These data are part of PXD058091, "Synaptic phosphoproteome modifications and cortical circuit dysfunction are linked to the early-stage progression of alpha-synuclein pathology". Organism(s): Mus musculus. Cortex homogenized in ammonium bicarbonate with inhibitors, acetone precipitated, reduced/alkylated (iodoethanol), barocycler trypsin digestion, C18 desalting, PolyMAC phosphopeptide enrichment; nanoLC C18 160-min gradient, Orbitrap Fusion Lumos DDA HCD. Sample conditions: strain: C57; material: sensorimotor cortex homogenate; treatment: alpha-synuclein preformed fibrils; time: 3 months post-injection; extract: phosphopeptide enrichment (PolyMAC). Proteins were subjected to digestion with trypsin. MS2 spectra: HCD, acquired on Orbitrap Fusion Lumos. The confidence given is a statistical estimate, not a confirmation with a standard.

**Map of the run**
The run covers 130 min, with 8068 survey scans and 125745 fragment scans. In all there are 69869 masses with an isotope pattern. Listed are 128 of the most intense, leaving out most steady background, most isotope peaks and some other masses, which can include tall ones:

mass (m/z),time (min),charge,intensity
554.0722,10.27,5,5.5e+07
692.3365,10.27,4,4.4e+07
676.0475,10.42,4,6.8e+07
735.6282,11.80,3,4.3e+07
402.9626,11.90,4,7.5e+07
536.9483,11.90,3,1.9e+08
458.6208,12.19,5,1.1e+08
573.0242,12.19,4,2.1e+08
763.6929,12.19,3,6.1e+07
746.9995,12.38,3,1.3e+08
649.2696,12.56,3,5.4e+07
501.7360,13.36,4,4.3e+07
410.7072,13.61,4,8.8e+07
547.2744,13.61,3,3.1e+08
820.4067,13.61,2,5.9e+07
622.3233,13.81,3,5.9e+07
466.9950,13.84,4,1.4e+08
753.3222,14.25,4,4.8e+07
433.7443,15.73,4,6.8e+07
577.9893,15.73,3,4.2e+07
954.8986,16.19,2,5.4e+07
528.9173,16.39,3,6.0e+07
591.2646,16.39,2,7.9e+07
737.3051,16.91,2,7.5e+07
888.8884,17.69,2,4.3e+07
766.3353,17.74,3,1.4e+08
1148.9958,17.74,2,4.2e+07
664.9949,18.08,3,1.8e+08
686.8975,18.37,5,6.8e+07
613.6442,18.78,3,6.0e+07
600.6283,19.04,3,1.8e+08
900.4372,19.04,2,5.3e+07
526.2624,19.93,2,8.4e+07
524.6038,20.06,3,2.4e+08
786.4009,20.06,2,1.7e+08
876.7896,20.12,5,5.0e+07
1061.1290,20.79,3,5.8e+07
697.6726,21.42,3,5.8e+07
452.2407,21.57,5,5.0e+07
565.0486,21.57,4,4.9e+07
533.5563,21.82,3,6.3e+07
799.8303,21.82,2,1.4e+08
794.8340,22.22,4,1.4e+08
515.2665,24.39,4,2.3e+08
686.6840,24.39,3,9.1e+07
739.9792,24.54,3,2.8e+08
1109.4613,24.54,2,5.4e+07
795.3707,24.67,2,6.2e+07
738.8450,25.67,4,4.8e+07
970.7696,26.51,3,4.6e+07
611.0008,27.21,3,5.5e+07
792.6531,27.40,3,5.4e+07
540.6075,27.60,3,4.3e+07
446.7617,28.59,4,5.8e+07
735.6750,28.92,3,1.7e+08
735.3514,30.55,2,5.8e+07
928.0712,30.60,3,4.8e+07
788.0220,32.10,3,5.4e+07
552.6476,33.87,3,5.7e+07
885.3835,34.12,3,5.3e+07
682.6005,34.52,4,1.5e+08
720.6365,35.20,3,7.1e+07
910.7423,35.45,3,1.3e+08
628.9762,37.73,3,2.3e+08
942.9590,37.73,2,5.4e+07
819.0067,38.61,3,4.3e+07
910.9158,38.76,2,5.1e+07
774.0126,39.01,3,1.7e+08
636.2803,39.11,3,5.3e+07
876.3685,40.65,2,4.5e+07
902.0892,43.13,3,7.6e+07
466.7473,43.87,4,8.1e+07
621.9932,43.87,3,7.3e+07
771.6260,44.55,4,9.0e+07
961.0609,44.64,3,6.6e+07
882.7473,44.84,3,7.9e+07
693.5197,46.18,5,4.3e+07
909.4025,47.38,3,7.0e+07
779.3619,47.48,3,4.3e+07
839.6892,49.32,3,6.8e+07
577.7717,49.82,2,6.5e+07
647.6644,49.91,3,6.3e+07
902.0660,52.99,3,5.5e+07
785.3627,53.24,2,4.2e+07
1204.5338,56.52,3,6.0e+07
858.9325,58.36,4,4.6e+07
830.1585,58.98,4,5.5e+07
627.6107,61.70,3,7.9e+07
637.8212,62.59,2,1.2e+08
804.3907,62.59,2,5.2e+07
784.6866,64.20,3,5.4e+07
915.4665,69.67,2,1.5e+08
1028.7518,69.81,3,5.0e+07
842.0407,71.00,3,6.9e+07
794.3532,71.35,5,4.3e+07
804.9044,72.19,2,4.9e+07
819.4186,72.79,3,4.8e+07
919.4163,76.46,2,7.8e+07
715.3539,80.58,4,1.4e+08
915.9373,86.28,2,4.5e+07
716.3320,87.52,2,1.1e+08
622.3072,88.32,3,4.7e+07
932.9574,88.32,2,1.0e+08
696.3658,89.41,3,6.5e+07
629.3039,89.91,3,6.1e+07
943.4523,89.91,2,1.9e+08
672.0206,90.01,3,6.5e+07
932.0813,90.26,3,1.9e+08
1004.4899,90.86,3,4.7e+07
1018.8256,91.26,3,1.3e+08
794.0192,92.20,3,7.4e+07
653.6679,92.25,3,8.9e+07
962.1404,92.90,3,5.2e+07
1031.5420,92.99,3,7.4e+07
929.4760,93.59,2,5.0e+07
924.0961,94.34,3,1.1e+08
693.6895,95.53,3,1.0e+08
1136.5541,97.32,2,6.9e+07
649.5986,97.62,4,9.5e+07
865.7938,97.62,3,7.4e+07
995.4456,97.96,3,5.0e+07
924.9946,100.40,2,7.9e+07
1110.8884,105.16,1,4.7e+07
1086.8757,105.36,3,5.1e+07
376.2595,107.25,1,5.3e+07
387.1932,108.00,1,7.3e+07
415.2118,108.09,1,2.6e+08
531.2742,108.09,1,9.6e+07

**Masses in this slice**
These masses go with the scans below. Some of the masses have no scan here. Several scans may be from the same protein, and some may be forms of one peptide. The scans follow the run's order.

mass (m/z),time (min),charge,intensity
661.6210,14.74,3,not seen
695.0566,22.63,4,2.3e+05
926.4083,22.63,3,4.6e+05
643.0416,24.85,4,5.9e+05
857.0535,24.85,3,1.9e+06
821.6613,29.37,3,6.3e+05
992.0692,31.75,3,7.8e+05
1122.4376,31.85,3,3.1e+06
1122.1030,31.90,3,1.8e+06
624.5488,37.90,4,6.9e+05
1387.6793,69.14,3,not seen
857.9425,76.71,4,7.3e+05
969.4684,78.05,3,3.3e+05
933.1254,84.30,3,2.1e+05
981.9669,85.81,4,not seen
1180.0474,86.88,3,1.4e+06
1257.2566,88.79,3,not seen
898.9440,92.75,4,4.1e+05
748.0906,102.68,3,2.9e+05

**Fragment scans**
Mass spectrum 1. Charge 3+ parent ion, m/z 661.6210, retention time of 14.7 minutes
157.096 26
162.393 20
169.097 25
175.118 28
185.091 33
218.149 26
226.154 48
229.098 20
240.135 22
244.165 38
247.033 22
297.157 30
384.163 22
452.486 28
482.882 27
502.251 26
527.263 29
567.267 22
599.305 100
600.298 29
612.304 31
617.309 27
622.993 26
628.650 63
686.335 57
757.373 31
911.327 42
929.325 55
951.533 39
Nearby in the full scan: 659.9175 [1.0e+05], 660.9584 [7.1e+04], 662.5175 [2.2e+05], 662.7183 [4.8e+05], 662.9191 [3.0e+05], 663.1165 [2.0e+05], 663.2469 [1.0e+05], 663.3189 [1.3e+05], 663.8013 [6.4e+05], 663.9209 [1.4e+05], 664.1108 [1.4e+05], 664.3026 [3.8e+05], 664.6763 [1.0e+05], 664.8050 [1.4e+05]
Leading candidate: KS[Phospho]SQDSDTPAQASPPEEK at M+1
Estimated confidence: less likely, 30%
Competing matches: KSSQDS[Phospho]DTPAQASPPEEK at M+1 (less likely, 30%); KSS[Phospho]QDSDTPAQASPPEEK at M+1 (less likely, 20%); KSSQDSDT[Phospho]PAQASPPEEK at M+1 (less likely, 10%)
Positional isomers that this scan does not fully resolve.
Protein: Rho GTPase-activating protein 27 (Arhgap27, A2AB59)
Identified fragments (top candidate): {"502.251": "y4", "599.305": "y5", "686.335": "y6", "757.373": "y7", "527.263": "y10^2", "929.325": "b8", "297.157": "internal PAQ"}

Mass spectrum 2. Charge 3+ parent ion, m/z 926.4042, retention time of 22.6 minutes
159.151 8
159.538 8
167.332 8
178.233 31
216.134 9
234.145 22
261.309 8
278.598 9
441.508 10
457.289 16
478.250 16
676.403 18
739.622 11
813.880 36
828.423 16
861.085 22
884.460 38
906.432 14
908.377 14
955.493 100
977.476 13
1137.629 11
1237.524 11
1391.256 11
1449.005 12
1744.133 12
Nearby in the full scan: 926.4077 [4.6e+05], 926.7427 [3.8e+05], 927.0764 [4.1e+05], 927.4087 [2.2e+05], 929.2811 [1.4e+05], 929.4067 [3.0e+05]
Leading candidate: KTARPNSEAPLS[Phospho]GS[Phospho]EDADDSNKLSK
Estimated confidence: highly likely, 85%
Competing matches: something unlisted (less likely, 15%)
Protein: Eukaryotic translation initiation factor 5B (Eif5b, Q05D44)
Identified fragments: {"234.145": "y2", "676.403": "y6", "977.476": "y9", "457.289": "b4", "884.460": "b8", "955.493": "b9", "478.250": "b9^2", "216.134": "y2-18"}

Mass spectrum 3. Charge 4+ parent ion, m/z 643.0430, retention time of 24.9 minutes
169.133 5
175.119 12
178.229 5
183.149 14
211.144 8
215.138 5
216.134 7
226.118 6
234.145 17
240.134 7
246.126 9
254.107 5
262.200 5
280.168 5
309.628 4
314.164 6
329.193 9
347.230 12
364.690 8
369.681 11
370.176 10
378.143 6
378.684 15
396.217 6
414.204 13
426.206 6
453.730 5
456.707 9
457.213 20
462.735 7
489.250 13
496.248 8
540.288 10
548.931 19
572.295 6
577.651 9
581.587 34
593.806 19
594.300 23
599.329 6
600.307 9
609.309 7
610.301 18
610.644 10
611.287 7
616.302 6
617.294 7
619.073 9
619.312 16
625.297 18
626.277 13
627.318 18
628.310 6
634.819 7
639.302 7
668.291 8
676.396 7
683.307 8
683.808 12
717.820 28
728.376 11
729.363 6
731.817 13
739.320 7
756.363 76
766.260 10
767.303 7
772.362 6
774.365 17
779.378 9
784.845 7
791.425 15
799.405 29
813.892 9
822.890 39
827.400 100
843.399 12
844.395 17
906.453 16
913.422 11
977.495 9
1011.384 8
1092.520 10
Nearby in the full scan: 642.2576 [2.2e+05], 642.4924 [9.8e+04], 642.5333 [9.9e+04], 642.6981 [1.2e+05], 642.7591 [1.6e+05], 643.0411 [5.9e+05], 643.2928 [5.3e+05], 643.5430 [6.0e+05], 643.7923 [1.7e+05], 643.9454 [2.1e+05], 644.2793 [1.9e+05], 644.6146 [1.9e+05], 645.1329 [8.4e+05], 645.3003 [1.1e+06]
Compared with scan 2, the neutral mass is about 208.05 Da lighter. The peaks in common include scan 2's y2, y6 and y9.
Leading candidate: TARPNSEAPLS[Phospho]GSEDADDSNKLSK
Estimated confidence: highly likely, 85%
Competing matches: TARPNSEAPLSGS[Phospho]EDADDSNKLSK (less likely, 10%)
Positional isomers that this scan does not fully resolve.
Protein: Eukaryotic translation initiation factor 5B (Eif5b, Q05D44)
Identified fragments (top candidate): {"234.145": "y2", "347.230": "y3", "676.396": "y6", "791.425": "y7", "396.217": "y7^2", "906.453": "y8", "453.730": "y8^2", "977.495": "y9", "489.250": "y9^2", "1092.520": "y10", "611.287": "y11^2", "683.307": "y13^2", "581.587": "y16^3", "329.193": "b3", "540.288": "b5", "627.318": "b6", "314.164": "b6^2", "756.363": "b7", "378.684": "b7^2", "827.400": "b8", "414.204": "b8^2", "462.735": "b9^2", "739.320": "b14^2", "216.134": "y2-18", "717.820": "y14-98^2", "774.365": "y15-98^2", "822.890": "y16-98^2", "609.309": "b6-18", "610.301": "b6-17", "369.681": "b7-18^2", "370.176": "b7-17^2", "599.329": "a6", "799.405": "a8", "183.149": "internal PL-28", "211.144": "internal PL", "378.143": "internal PLS[Phospho]", "683.808": "y13^2 M+1"}

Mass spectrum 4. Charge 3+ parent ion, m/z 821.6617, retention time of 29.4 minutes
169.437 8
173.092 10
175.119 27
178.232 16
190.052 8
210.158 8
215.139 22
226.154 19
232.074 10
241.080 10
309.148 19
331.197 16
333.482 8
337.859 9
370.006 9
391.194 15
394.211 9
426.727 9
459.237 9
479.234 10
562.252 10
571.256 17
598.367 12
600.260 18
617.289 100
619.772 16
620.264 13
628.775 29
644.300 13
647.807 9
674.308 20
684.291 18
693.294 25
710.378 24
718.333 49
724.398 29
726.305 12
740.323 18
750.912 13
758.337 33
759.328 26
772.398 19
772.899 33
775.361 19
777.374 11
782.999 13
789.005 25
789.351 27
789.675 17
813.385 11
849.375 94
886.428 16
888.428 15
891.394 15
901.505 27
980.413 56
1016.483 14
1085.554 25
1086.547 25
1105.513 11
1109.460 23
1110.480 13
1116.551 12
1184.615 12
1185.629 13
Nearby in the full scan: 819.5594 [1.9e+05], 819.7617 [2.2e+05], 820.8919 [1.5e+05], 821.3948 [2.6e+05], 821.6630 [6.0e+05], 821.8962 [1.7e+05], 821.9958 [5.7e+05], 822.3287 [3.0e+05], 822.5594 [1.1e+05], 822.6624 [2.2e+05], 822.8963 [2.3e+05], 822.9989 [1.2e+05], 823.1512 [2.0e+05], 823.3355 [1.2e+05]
Leading candidate: ELDREDKAS[Phospho]DDEMMTPESER
Estimated confidence: almost certain, 99%
Protein: Zinc finger and BTB domain-containing protein 18 (Zbtb18, Q9WUK6)
Identified fragments: {"175.119": "y1", "391.194": "y3", "617.289": "y5", "309.148": "y5^2", "718.333": "y6", "849.375": "y7", "980.413": "y8", "1109.460": "y9", "758.337": "b6", "886.428": "b7", "479.234": "b8^2", "600.260": "y5-17", "740.323": "b6-18", "571.256": "b10-98^2", "628.775": "b11-98^2", "693.294": "b12-98^2", "215.139": "a2", "789.005": "p-98^3"}

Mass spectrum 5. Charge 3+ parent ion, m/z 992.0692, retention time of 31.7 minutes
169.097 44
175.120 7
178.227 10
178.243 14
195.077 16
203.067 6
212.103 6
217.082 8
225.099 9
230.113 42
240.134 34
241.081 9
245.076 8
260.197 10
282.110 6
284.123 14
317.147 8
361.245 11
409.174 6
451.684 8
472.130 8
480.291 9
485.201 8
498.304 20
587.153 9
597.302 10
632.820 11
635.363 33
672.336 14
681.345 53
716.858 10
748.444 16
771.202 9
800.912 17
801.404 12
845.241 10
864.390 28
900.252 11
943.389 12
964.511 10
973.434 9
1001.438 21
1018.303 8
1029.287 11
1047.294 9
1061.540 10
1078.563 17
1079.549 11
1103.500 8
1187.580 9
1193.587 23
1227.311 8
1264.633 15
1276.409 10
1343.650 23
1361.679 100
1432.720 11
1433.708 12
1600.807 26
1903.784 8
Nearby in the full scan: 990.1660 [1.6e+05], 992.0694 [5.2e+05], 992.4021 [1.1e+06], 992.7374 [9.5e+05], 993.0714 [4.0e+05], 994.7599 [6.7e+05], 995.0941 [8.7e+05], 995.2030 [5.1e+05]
Leading candidate: TQSDDS[Phospho]GDDDEEPAAPADNSELHHTLK
Estimated confidence: highly likely, 90%
Competing matches: TQS[Phospho]DDSGDDDEEPAAPADNSELHHTLK (less likely, 10%)
Positional isomers that this scan does not fully resolve.
Protein: Oxysterol-binding protein 2 (Osbp2, Q5QNQ6)
Identified fragments (top candidate): {"260.197": "y2", "361.245": "y3", "498.304": "y4", "635.363": "y5", "748.444": "y6", "964.511": "y8", "1078.563": "y9", "1193.587": "y10", "597.302": "y10^2", "1264.633": "y11", "632.820": "y11^2", "1361.679": "y12", "681.345": "y12^2", "1432.720": "y13", "716.858": "y13^2", "1600.807": "y15", "800.912": "y15^2", "230.113": "b2", "317.147": "b3", "480.291": "y4-18", "1061.540": "y9-17", "672.336": "y12-18^2", "212.103": "b2-18", "1276.409": "b12-98", "169.097": "internal PA", "203.067": "internal SD", "217.082": "internal SE", "240.134": "internal PAA", "245.076": "internal DE", "284.123": "internal PAD", "485.201": "internal PADNS"}

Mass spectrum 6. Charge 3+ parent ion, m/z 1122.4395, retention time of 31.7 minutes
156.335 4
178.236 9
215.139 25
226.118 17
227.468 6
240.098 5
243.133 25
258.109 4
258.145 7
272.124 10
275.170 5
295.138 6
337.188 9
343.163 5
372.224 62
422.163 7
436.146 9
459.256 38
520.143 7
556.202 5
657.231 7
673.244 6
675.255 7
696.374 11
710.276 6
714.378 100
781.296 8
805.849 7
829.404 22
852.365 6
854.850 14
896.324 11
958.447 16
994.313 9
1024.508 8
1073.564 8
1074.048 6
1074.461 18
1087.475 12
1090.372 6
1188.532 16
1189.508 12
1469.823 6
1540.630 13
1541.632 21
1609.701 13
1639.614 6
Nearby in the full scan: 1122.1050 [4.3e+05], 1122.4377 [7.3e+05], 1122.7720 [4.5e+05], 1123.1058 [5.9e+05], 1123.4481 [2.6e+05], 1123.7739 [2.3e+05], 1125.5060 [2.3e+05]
Leading candidate: ELVGDTGS[Phospho]QEGDNEQPSGS[Phospho]ETEEDPSASPQK at M+1
Estimated confidence: less likely, 20%
Competing matches: ELVGDTGS[Phospho]QEGDNEQPS[Phospho]GSETEEDPSASPQK at M+1 (less likely, 20%); ELVGDT[Phospho]GSQEGDNEQPSGS[Phospho]ETEEDPSASPQK at M+1 (less likely, 20%); ELVGDT[Phospho]GSQEGDNEQPS[Phospho]GSETEEDPSASPQK at M+1 (less likely, 20%); something unlisted (less likely, 20%)
Positional isomers that this scan does not fully resolve.
Protein: Small integral membrane protein 13 (Smim13, E9Q942)
Identified fragments (top candidate): {"275.170": "y2", "372.224": "y3", "459.256": "y4", "714.378": "y7", "829.404": "y8", "958.447": "y9", "1188.532": "y11", "243.133": "b2", "1639.614": "b15", "258.145": "y2-17", "696.374": "y7-18", "1541.632": "b15-98", "215.139": "a2", "226.118": "internal QP", "240.098": "internal QE-18", "258.109": "internal QE", "272.124": "internal VGD", "343.163": "internal PSAS"}

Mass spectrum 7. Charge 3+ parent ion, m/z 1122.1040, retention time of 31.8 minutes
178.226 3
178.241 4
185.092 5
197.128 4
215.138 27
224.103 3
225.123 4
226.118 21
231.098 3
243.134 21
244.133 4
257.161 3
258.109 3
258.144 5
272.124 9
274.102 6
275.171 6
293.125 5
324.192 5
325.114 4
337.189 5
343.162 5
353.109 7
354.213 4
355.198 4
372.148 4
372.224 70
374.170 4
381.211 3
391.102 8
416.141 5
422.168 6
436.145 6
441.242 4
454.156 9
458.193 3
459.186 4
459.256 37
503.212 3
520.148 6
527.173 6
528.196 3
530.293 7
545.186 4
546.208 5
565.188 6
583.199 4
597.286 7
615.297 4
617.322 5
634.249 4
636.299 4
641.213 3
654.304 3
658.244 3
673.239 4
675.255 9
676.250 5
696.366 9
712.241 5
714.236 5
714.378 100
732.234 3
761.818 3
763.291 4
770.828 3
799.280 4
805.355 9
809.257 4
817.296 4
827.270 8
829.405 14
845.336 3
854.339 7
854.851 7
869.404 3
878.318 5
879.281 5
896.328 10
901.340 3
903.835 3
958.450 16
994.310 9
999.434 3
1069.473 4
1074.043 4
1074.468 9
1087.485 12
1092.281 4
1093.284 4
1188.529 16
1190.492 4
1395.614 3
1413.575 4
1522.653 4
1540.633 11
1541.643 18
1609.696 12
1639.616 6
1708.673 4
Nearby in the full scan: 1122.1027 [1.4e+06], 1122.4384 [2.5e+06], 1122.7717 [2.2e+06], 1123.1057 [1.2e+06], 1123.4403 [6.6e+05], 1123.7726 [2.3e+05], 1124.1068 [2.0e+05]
Leading candidate: ELVGDTGSQEGDNEQPS[Phospho]GS[Phospho]ETEEDPSASPQK
Estimated confidence: more likely than not, 70%
Competing matches: ELVGDTGS[Phospho]QEGDNEQPSGS[Phospho]ETEEDPSASPQK (less likely, 10%); ELVGDTGS[Phospho]QEGDNEQPS[Phospho]GSETEEDPSASPQK (less likely, 10%); something unlisted (less likely, 10%)
Positional isomers that this scan does not fully resolve.
Protein: Small integral membrane protein 13 (Smim13, E9Q942)
Identified fragments (top candidate): {"275.171": "y2", "372.224": "y3", "459.256": "y4", "530.293": "y5", "617.322": "y6", "714.378": "y7", "829.405": "y8", "958.450": "y9", "1087.485": "y10", "1188.529": "y11", "243.134": "b2", "615.297": "b6", "257.161": "y2-18", "258.144": "y2-17", "354.213": "y3-18", "355.198": "y3-17", "441.242": "y4-18", "696.366": "y7-18", "1069.473": "y10-18", "854.339": "y16-98^2", "225.123": "b2-18", "324.192": "b3-18", "381.211": "b4-18", "597.286": "b6-18", "654.304": "b7-18", "869.404": "b9-18", "999.434": "b10-17", "1413.575": "b14-18", "1541.643": "b15-18", "215.138": "a2", "185.092": "internal PS", "226.118": "internal QP", "231.098": "internal ET", "258.109": "internal QE", "272.124": "internal VGD", "274.102": "internal GDT", "343.162": "internal PSAS", "372.148": "internal NEQ", "374.170": "internal TGSQ", "416.141": "internal EGDN"}

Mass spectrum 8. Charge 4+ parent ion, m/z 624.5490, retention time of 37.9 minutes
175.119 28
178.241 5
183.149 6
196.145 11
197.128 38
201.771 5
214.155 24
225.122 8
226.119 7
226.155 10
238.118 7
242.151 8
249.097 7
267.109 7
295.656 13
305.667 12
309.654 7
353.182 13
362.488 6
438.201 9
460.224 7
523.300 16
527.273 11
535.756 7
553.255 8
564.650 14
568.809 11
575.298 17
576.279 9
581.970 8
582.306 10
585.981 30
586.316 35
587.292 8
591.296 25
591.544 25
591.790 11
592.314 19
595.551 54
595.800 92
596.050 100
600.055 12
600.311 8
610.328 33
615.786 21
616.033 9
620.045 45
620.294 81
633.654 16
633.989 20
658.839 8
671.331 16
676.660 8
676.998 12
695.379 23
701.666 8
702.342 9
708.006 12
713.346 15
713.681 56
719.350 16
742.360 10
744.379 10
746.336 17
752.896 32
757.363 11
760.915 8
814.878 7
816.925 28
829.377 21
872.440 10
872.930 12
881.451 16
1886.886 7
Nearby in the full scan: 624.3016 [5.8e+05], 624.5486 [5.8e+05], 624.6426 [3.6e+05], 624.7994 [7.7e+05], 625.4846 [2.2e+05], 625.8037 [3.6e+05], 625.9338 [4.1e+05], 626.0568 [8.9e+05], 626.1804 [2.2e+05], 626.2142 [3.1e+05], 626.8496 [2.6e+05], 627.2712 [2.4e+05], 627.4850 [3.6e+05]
Leading candidate: QIQEHEQDS[Phospho]ALREQLSGYKR
Estimated confidence: highly likely, 90%
Protein: Serine/threonine-protein kinase TAO2 (Taok2, Q6ZQ29)
Identified fragments: {"175.119": "y1", "523.300": "y4", "610.328": "y5", "305.667": "y5^2", "568.809": "y9^2", "744.379": "y12^2", "242.151": "b2", "592.314": "y5-18", "695.379": "y12-98^2", "752.896": "y13-98^2", "816.925": "y14-98^2", "881.451": "y15-98^2", "225.122": "b2-17", "353.182": "b3-17", "309.654": "b5-18^2", "438.201": "b7-18^2", "214.155": "a2", "600.055": "p-98^4", "620.045": "p-18^4", "620.294": "p-17^4", "600.311": "p-98^4 M+1"}

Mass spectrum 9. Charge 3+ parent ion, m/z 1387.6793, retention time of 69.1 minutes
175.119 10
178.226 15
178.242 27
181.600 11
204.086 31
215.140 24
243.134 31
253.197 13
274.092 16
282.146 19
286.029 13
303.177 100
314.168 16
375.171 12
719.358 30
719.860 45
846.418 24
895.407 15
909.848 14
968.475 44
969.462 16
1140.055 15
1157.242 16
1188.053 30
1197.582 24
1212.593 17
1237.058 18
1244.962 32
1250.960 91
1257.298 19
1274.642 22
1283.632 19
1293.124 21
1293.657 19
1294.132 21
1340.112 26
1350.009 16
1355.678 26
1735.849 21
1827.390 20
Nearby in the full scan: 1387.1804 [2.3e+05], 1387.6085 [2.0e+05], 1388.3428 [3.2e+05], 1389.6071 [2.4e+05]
Leading candidate: LEAPPSPSLGSGLGSKPLPPYPTEPSS[Phospho]PERSPPSPATDQR
Estimated confidence: about even, 40%
Competing matches: LEAPPSPSLGSGLGSKPLPPYPTEPS[Phospho]SPERSPPSPATDQR (less likely, 5%); LEAPPSPSLGSGLGSKPLPPYPT[Phospho]EPSSPERSPPSPATDQR (less likely, 5%); something unlisted (about even, 50%)
Positional isomers that this scan does not fully resolve.
Protein: Capping protein, Arp2/3 and myosin-I linker protein 2 (Carmil2, Q3V3V9), if the peptide is right
Identified fragments (top candidate): {"175.119": "y1", "303.177": "y2", "968.475": "y9", "719.358": "y13^2", "1237.058": "y22^2", "1827.390": "y35^2", "243.134": "b2", "314.168": "b3", "1293.124": "y24-98^2", "215.140": "a2", "282.146": "internal PPS", "719.860": "y13^2 M+1"}

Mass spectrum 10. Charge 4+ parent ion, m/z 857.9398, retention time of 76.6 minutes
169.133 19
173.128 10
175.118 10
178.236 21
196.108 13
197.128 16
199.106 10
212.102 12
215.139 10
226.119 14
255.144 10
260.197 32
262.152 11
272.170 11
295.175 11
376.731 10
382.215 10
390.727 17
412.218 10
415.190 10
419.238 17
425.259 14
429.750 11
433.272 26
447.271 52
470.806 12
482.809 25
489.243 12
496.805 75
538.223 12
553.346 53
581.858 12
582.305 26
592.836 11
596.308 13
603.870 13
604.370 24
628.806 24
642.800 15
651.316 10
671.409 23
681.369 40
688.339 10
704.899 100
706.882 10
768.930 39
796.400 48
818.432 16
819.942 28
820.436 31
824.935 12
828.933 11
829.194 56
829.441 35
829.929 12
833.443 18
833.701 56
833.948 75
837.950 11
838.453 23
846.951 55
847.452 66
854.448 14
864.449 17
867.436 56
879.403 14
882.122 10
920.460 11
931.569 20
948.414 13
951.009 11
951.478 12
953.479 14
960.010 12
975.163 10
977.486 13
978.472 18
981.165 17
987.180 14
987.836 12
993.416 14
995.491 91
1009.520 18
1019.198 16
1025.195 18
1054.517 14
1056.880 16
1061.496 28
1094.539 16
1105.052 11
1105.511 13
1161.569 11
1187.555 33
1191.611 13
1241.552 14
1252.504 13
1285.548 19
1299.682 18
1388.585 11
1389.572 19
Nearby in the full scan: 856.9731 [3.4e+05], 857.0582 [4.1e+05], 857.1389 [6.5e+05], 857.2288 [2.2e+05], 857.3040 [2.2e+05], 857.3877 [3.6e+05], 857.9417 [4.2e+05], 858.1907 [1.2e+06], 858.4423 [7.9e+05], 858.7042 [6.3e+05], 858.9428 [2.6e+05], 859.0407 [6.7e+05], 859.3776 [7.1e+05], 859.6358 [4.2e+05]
Leading candidate: RRPTPATLVLTSDQSS[Phospho]PEIDEDRIPNSLLK
Estimated confidence: highly likely, 95%
Protein: Protein phosphatase 1 regulatory subunit 1A (Ppp1r1a, Q9ERT9)
Identified fragments: {"260.197": "y2", "671.409": "y6", "470.806": "y8^2", "592.836": "y10^2", "1299.682": "y11", "819.942": "y14^2", "390.727": "b7^2", "447.271": "b8^2", "496.805": "b9^2", "553.346": "b10^2", "603.870": "b11^2", "704.899": "b13^2", "768.930": "b14^2", "854.448": "y15-98^2", "382.215": "b7-17^2", "846.951": "b16-98^2", "960.010": "b18-98^2", "833.443": "p-98^4", "412.218": "internal IPNS", "833.701": "p-98^4 M+1", "833.948": "p-98^4 M+2", "847.452": "b16-98^2 M+1"}

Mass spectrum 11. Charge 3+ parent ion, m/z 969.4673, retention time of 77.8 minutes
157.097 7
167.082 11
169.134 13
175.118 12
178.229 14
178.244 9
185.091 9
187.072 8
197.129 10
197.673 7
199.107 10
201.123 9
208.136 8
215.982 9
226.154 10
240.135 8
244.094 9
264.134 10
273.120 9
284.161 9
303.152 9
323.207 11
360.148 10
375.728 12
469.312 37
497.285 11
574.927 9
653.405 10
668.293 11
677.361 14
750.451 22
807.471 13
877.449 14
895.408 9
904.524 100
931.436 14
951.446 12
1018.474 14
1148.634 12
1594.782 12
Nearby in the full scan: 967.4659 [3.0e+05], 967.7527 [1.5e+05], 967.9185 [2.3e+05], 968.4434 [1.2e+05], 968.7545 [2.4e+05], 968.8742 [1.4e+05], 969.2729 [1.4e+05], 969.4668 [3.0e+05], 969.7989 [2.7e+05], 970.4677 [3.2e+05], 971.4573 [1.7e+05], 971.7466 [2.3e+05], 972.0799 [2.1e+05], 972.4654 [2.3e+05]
Leading candidate: NESKETLFS[Phospho]PVSTEEMLPGPPSPPKK
Estimated confidence: less likely, 35%
Competing matches: NES[Phospho]KETLFSPVSTEEMLPGPPSPPKK (less likely, 25%); NESKET[Phospho]LFSPVSTEEMLPGPPSPPKK (less likely, 20%); NESKETLFSPVS[Phospho]TEEMLPGPPSPPKK (less likely, 5%); something unlisted (less likely, 15%)
Positional isomers that this scan does not fully resolve.
Protein: Solute carrier family 15 member 2 (Slc15a2, Q9ES07)
Identified fragments (top candidate): {"469.312": "y4", "750.451": "y7", "375.728": "y7^2", "807.471": "y8", "904.524": "y9", "244.094": "b2", "1018.474": "b9-98", "157.097": "internal PS-28", "167.082": "internal PS-18", "169.134": "internal PV-28", "185.091": "internal PS", "197.129": "internal PV", "226.154": "internal PK", "284.161": "internal PVS", "323.207": "internal PPK"}

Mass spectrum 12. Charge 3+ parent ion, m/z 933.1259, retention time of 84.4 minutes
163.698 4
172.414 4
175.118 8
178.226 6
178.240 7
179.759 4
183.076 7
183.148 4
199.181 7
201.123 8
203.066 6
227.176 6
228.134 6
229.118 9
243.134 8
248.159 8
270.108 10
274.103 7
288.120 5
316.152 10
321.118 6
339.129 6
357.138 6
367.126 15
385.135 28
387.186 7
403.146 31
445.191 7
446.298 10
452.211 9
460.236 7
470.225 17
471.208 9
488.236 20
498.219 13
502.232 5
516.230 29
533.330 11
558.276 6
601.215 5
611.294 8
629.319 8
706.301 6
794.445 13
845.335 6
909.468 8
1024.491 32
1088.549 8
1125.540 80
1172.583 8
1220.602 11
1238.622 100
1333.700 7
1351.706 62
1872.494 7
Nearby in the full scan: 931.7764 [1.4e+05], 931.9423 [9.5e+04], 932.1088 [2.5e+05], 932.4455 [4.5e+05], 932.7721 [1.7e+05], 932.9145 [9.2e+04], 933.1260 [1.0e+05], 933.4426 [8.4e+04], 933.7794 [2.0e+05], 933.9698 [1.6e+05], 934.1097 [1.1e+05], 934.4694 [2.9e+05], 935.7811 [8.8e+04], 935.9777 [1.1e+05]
Leading candidate: GDTELAPSFEQ[Deamidated]RVQVMLQRIGVS[Phospho]R
Estimated confidence: less likely, 25%
Competing matches: GDTELAPSFEQRVQVMLQ[Deamidated]RIGVS[Phospho]R (less likely, 25%); GDTELAPSFEQRVQ[Deamidated]VMLQRIGVS[Phospho]R (less likely, 20%); GDTELAPSFEQRVQVMLQRIGVS[Phospho]R at M+1 (less likely, 15%); something unlisted (less likely, 15%)
The 1 Da shift has two readings: isotope or deamidation.
Protein: Capping protein, Arp2/3 and myosin-I linker protein 2 (Carmil2, Q3V3V9)
Identified fragments (top candidate): {"175.118": "y1", "611.294": "y5", "274.103": "b3", "403.146": "b4", "516.230": "b5", "385.135": "b4-18", "498.219": "b5-18", "488.236": "a5"}

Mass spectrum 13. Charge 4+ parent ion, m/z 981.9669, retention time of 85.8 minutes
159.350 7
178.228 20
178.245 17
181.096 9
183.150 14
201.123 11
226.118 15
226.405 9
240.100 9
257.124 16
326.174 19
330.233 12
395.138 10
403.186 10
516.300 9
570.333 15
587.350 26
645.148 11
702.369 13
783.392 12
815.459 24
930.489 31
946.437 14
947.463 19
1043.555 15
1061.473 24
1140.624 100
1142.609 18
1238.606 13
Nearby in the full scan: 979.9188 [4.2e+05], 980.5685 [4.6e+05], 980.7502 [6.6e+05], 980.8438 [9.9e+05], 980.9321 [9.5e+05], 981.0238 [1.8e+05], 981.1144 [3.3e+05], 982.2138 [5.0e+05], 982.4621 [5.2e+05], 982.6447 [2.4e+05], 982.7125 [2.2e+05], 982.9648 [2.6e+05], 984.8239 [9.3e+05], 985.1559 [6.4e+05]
Leading candidate: RVNSLC[Carbamidomethyl]TDDDS[Phospho]PHKQFSTSSIDLTPLDIDTLPTR
Estimated confidence: about even, 50%
Competing matches: RVNSLC[Carbamidomethyl]TDDDSPHKQFSTSSIDLT[Phospho]PLDIDTLPTR (less likely, 10%); RVNSLC[Carbamidomethyl]TDDDSPHKQFS[Phospho]TSSIDLTPLDIDTLPTR (less likely, 10%); RVNSLC[Carbamidomethyl]TDDDSPHKQFSTS[Phospho]SIDLTPLDIDTLPTR (less likely, 10%); something unlisted (less likely, 20%)
Positional isomers that this scan does not fully resolve.
Protein: Glutamate receptor ionotropic, delta-2 (Grid2, Q61625), if the peptide is right
Identified fragments (top candidate): {"587.350": "y5", "702.369": "y6", "815.459": "y7", "930.489": "y8", "1043.555": "y9", "1140.624": "y10", "570.333": "b5", "946.437": "b8", "1061.473": "b9", "201.123": "internal SL"}

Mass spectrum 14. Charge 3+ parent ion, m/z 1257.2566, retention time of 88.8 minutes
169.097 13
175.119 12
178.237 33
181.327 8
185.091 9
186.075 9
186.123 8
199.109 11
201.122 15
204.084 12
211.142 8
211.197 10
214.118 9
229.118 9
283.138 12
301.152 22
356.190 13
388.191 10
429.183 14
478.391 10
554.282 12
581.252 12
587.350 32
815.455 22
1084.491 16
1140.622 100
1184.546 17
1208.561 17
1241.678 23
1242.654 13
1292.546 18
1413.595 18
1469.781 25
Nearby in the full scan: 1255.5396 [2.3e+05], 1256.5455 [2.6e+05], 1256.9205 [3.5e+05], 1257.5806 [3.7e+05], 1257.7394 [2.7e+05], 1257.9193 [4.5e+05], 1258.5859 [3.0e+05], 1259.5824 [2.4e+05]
Leading candidate: VNSLC[Carbamidomethyl]TDDDS[Phospho]PHKQFSTSSIDLTPLDIDTLPTR at M+1
Estimated confidence: about even, 45%
Competing matches: VNSLC[Carbamidomethyl]TDDDSPHKQFS[Phospho]TSSIDLTPLDIDTLPTR at M+1 (less likely, 10%); VNSLC[Carbamidomethyl]TDDDSPHKQFSTS[Phospho]SIDLTPLDIDTLPTR at M+1 (less likely, 10%); VNSLC[Carbamidomethyl]TDDDSPHKQFSTSS[Phospho]IDLTPLDIDTLPTR at M+1 (less likely, 5%); something unlisted (less likely, 30%)
Positional isomers that this scan does not fully resolve.
Protein: Glutamate receptor ionotropic, delta-2 (Grid2, Q61625), if the peptide is right
Identified fragments (top candidate): {"175.119": "y1", "587.350": "y5", "815.455": "y7", "1140.622": "y10", "1241.678": "y11", "1469.781": "y13", "214.118": "b2", "301.152": "b3", "356.190": "y3-17", "283.138": "b3-18", "186.123": "a2", "199.109": "internal TP", "201.122": "internal SL", "211.142": "internal PL", "229.118": "internal ID", "554.282": "internal PLDID"}

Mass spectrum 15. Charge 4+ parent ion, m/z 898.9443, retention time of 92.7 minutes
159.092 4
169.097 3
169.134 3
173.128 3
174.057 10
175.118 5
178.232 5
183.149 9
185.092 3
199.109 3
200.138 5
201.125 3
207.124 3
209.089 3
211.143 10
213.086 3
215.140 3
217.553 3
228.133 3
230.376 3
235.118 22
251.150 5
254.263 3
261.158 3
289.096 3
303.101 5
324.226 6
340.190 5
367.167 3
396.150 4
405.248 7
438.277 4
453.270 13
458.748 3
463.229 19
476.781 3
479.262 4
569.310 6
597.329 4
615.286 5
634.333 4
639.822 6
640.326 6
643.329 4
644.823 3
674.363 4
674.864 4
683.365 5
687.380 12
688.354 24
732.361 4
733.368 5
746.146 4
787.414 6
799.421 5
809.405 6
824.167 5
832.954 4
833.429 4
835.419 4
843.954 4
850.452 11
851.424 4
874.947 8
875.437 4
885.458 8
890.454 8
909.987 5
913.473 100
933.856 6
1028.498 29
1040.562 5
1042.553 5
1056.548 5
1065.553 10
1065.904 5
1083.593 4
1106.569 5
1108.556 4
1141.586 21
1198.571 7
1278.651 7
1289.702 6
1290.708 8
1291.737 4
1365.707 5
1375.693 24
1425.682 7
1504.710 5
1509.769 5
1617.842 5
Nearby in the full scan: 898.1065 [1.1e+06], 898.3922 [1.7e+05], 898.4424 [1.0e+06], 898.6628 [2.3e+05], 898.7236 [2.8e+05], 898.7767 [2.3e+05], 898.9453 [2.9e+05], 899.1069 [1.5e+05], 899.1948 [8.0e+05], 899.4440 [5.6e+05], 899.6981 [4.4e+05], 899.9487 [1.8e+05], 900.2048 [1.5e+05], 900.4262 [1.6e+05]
Leading candidate: [Acetyl]-MEPDNS[Phospho]PRKIQFTVPLLEPHLDPEAAEQIR
Estimated confidence: about even, 55%
Competing matches: [Acetyl]-MEPDNSPRKIQFT[Phospho]VPLLEPHLDPEAAEQIR (less likely, 35%)
Positional isomers that this scan does not fully resolve.
Protein: Protein phosphatase 1 regulatory subunit 1A (Ppp1r1a, Q9ERT9)
Identified fragments (top candidate): {"175.118": "y1", "687.380": "y6", "913.473": "y8", "1028.498": "y9", "1141.586": "y10", "1278.651": "y11", "639.822": "y11^2", "1375.693": "y12", "688.354": "y12^2", "1504.710": "y13", "1617.842": "y14", "809.405": "y14^2", "174.057": "b1", "303.101": "b2", "324.226": "internal PLL", "453.270": "internal PLLE", "463.229": "internal PHLD", "640.326": "y11^2 M+1"}

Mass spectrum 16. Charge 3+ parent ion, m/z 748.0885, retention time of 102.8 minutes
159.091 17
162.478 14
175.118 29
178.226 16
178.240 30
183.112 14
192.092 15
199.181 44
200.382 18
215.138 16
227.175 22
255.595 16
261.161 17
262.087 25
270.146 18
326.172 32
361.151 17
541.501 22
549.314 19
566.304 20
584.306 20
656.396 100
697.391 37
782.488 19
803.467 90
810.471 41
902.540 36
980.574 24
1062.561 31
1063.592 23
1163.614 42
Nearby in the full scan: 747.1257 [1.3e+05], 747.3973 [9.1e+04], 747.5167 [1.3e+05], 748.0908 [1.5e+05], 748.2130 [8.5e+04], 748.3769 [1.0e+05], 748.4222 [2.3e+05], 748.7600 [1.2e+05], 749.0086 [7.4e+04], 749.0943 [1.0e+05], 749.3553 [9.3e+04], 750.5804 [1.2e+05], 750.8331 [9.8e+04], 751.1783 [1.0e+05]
Leading candidate: LIN[Deamidated]GGIAGLIGVTC[Carbamidomethyl]VFPIDLAK
Estimated confidence: more likely than not, 80%
Competing matches: something unlisted (less likely, 20%)
Protein: Mitochondrial glutamate carrier 1 (Slc25a22, Q9D6M3), if the peptide is right
Identified fragments: {"656.396": "y6", "803.467": "y7", "902.540": "y8", "1062.561": "y9", "1163.614": "y10", "227.175": "b2", "697.391": "b8", "810.471": "b9", "980.574": "b11", "199.181": "a2", "262.087": "internal TC[Carbamidomethyl]", "326.172": "internal PID", "361.151": "internal VTC[Carbamidomethyl]"}

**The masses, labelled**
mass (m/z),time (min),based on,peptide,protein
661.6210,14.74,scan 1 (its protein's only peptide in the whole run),KS[Phospho]SQDSDTPAQASPPEEK at M+1 (site uncertain),Arhgap27 (rests on one peptide)
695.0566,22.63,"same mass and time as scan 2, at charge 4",KTARPNSEAPLS[Phospho]GS[Phospho]EDADDSNKLSK,Eif5b
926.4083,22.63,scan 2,KTARPNSEAPLS[Phospho]GS[Phospho]EDADDSNKLSK,Eif5b
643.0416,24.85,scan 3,TARPNSEAPLS[Phospho]GSEDADDSNKLSK (site uncertain),Eif5b
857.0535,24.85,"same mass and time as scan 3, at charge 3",TARPNSEAPLS[Phospho]GSEDADDSNKLSK (site uncertain),Eif5b
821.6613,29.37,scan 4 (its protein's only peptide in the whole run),ELDREDKAS[Phospho]DDEMMTPESER,Zbtb18 (rests on one peptide)
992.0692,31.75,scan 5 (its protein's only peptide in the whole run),TQSDDS[Phospho]GDDDEEPAAPADNSELHHTLK (site uncertain),Osbp2 (rests on one peptide)
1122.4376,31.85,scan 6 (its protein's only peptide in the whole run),ELVGDTGS[Phospho]QEGDNEQPSGS[Phospho]ETEEDPSASPQK at M+1 (site uncertain),Smim13 (rests on one peptide)
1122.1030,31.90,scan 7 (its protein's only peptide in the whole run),ELVGDTGSQEGDNEQPS[Phospho]GS[Phospho]ETEEDPSASPQK (site uncertain),Smim13 (rests on one peptide)
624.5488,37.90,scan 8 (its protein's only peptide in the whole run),QIQEHEQDS[Phospho]ALREQLSGYKR,Taok2 (rests on one peptide)
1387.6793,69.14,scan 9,LEAPPSPSLGSGLGSKPLPPYPTEPSS[Phospho]PERSPPSPATDQR (only a guess),"Carmil2, if the peptide is right"
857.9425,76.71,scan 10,RRPTPATLVLTSDQSS[Phospho]PEIDEDRIPNSLLK,Ppp1r1a
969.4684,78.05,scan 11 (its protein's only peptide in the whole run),NESKETLFS[Phospho]PVSTEEMLPGPPSPPKK (site uncertain),Slc15a2 (rests on one peptide)
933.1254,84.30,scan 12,GDTELAPSFEQ[Deamidated]RVQVMLQRIGVS[Phospho]R (uncertain),Carmil2
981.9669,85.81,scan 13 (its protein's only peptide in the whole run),RVNSLC[Carbamidomethyl]TDDDS[Phospho]PHKQFSTSSIDLTPLDIDTLPTR (only a guess),"Grid2, if the peptide is right (rests on one peptide)"
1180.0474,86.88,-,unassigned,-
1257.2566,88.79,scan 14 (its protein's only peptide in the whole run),VNSLC[Carbamidomethyl]TDDDS[Phospho]PHKQFSTSSIDLTPLDIDTLPTR at M+1 (only a guess),"Grid2, if the peptide is right (rests on one peptide)"
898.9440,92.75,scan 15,[Acetyl]-MEPDNS[Phospho]PRKIQFTVPLLEPHLDPEAAEQIR (site uncertain),Ppp1r1a
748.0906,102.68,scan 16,LIN[Deamidated]GGIAGLIGVTC[Carbamidomethyl]VFPIDLAK (uncertain),"Slc25a22, if the peptide is right"

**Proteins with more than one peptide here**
- Scans 2 and 3: 2 peptides of Eukaryotic translation initiation factor 5B (Eif5b, Q05D44). These scans cover residues 126-150 of its 1216 residues.
- Scans 10 and 15: 2 peptides of Protein phosphatase 1 regulatory subunit 1A (Ppp1r1a, Q9ERT9). These scans cover residues 1-30 and 32-61 of its 171 residues.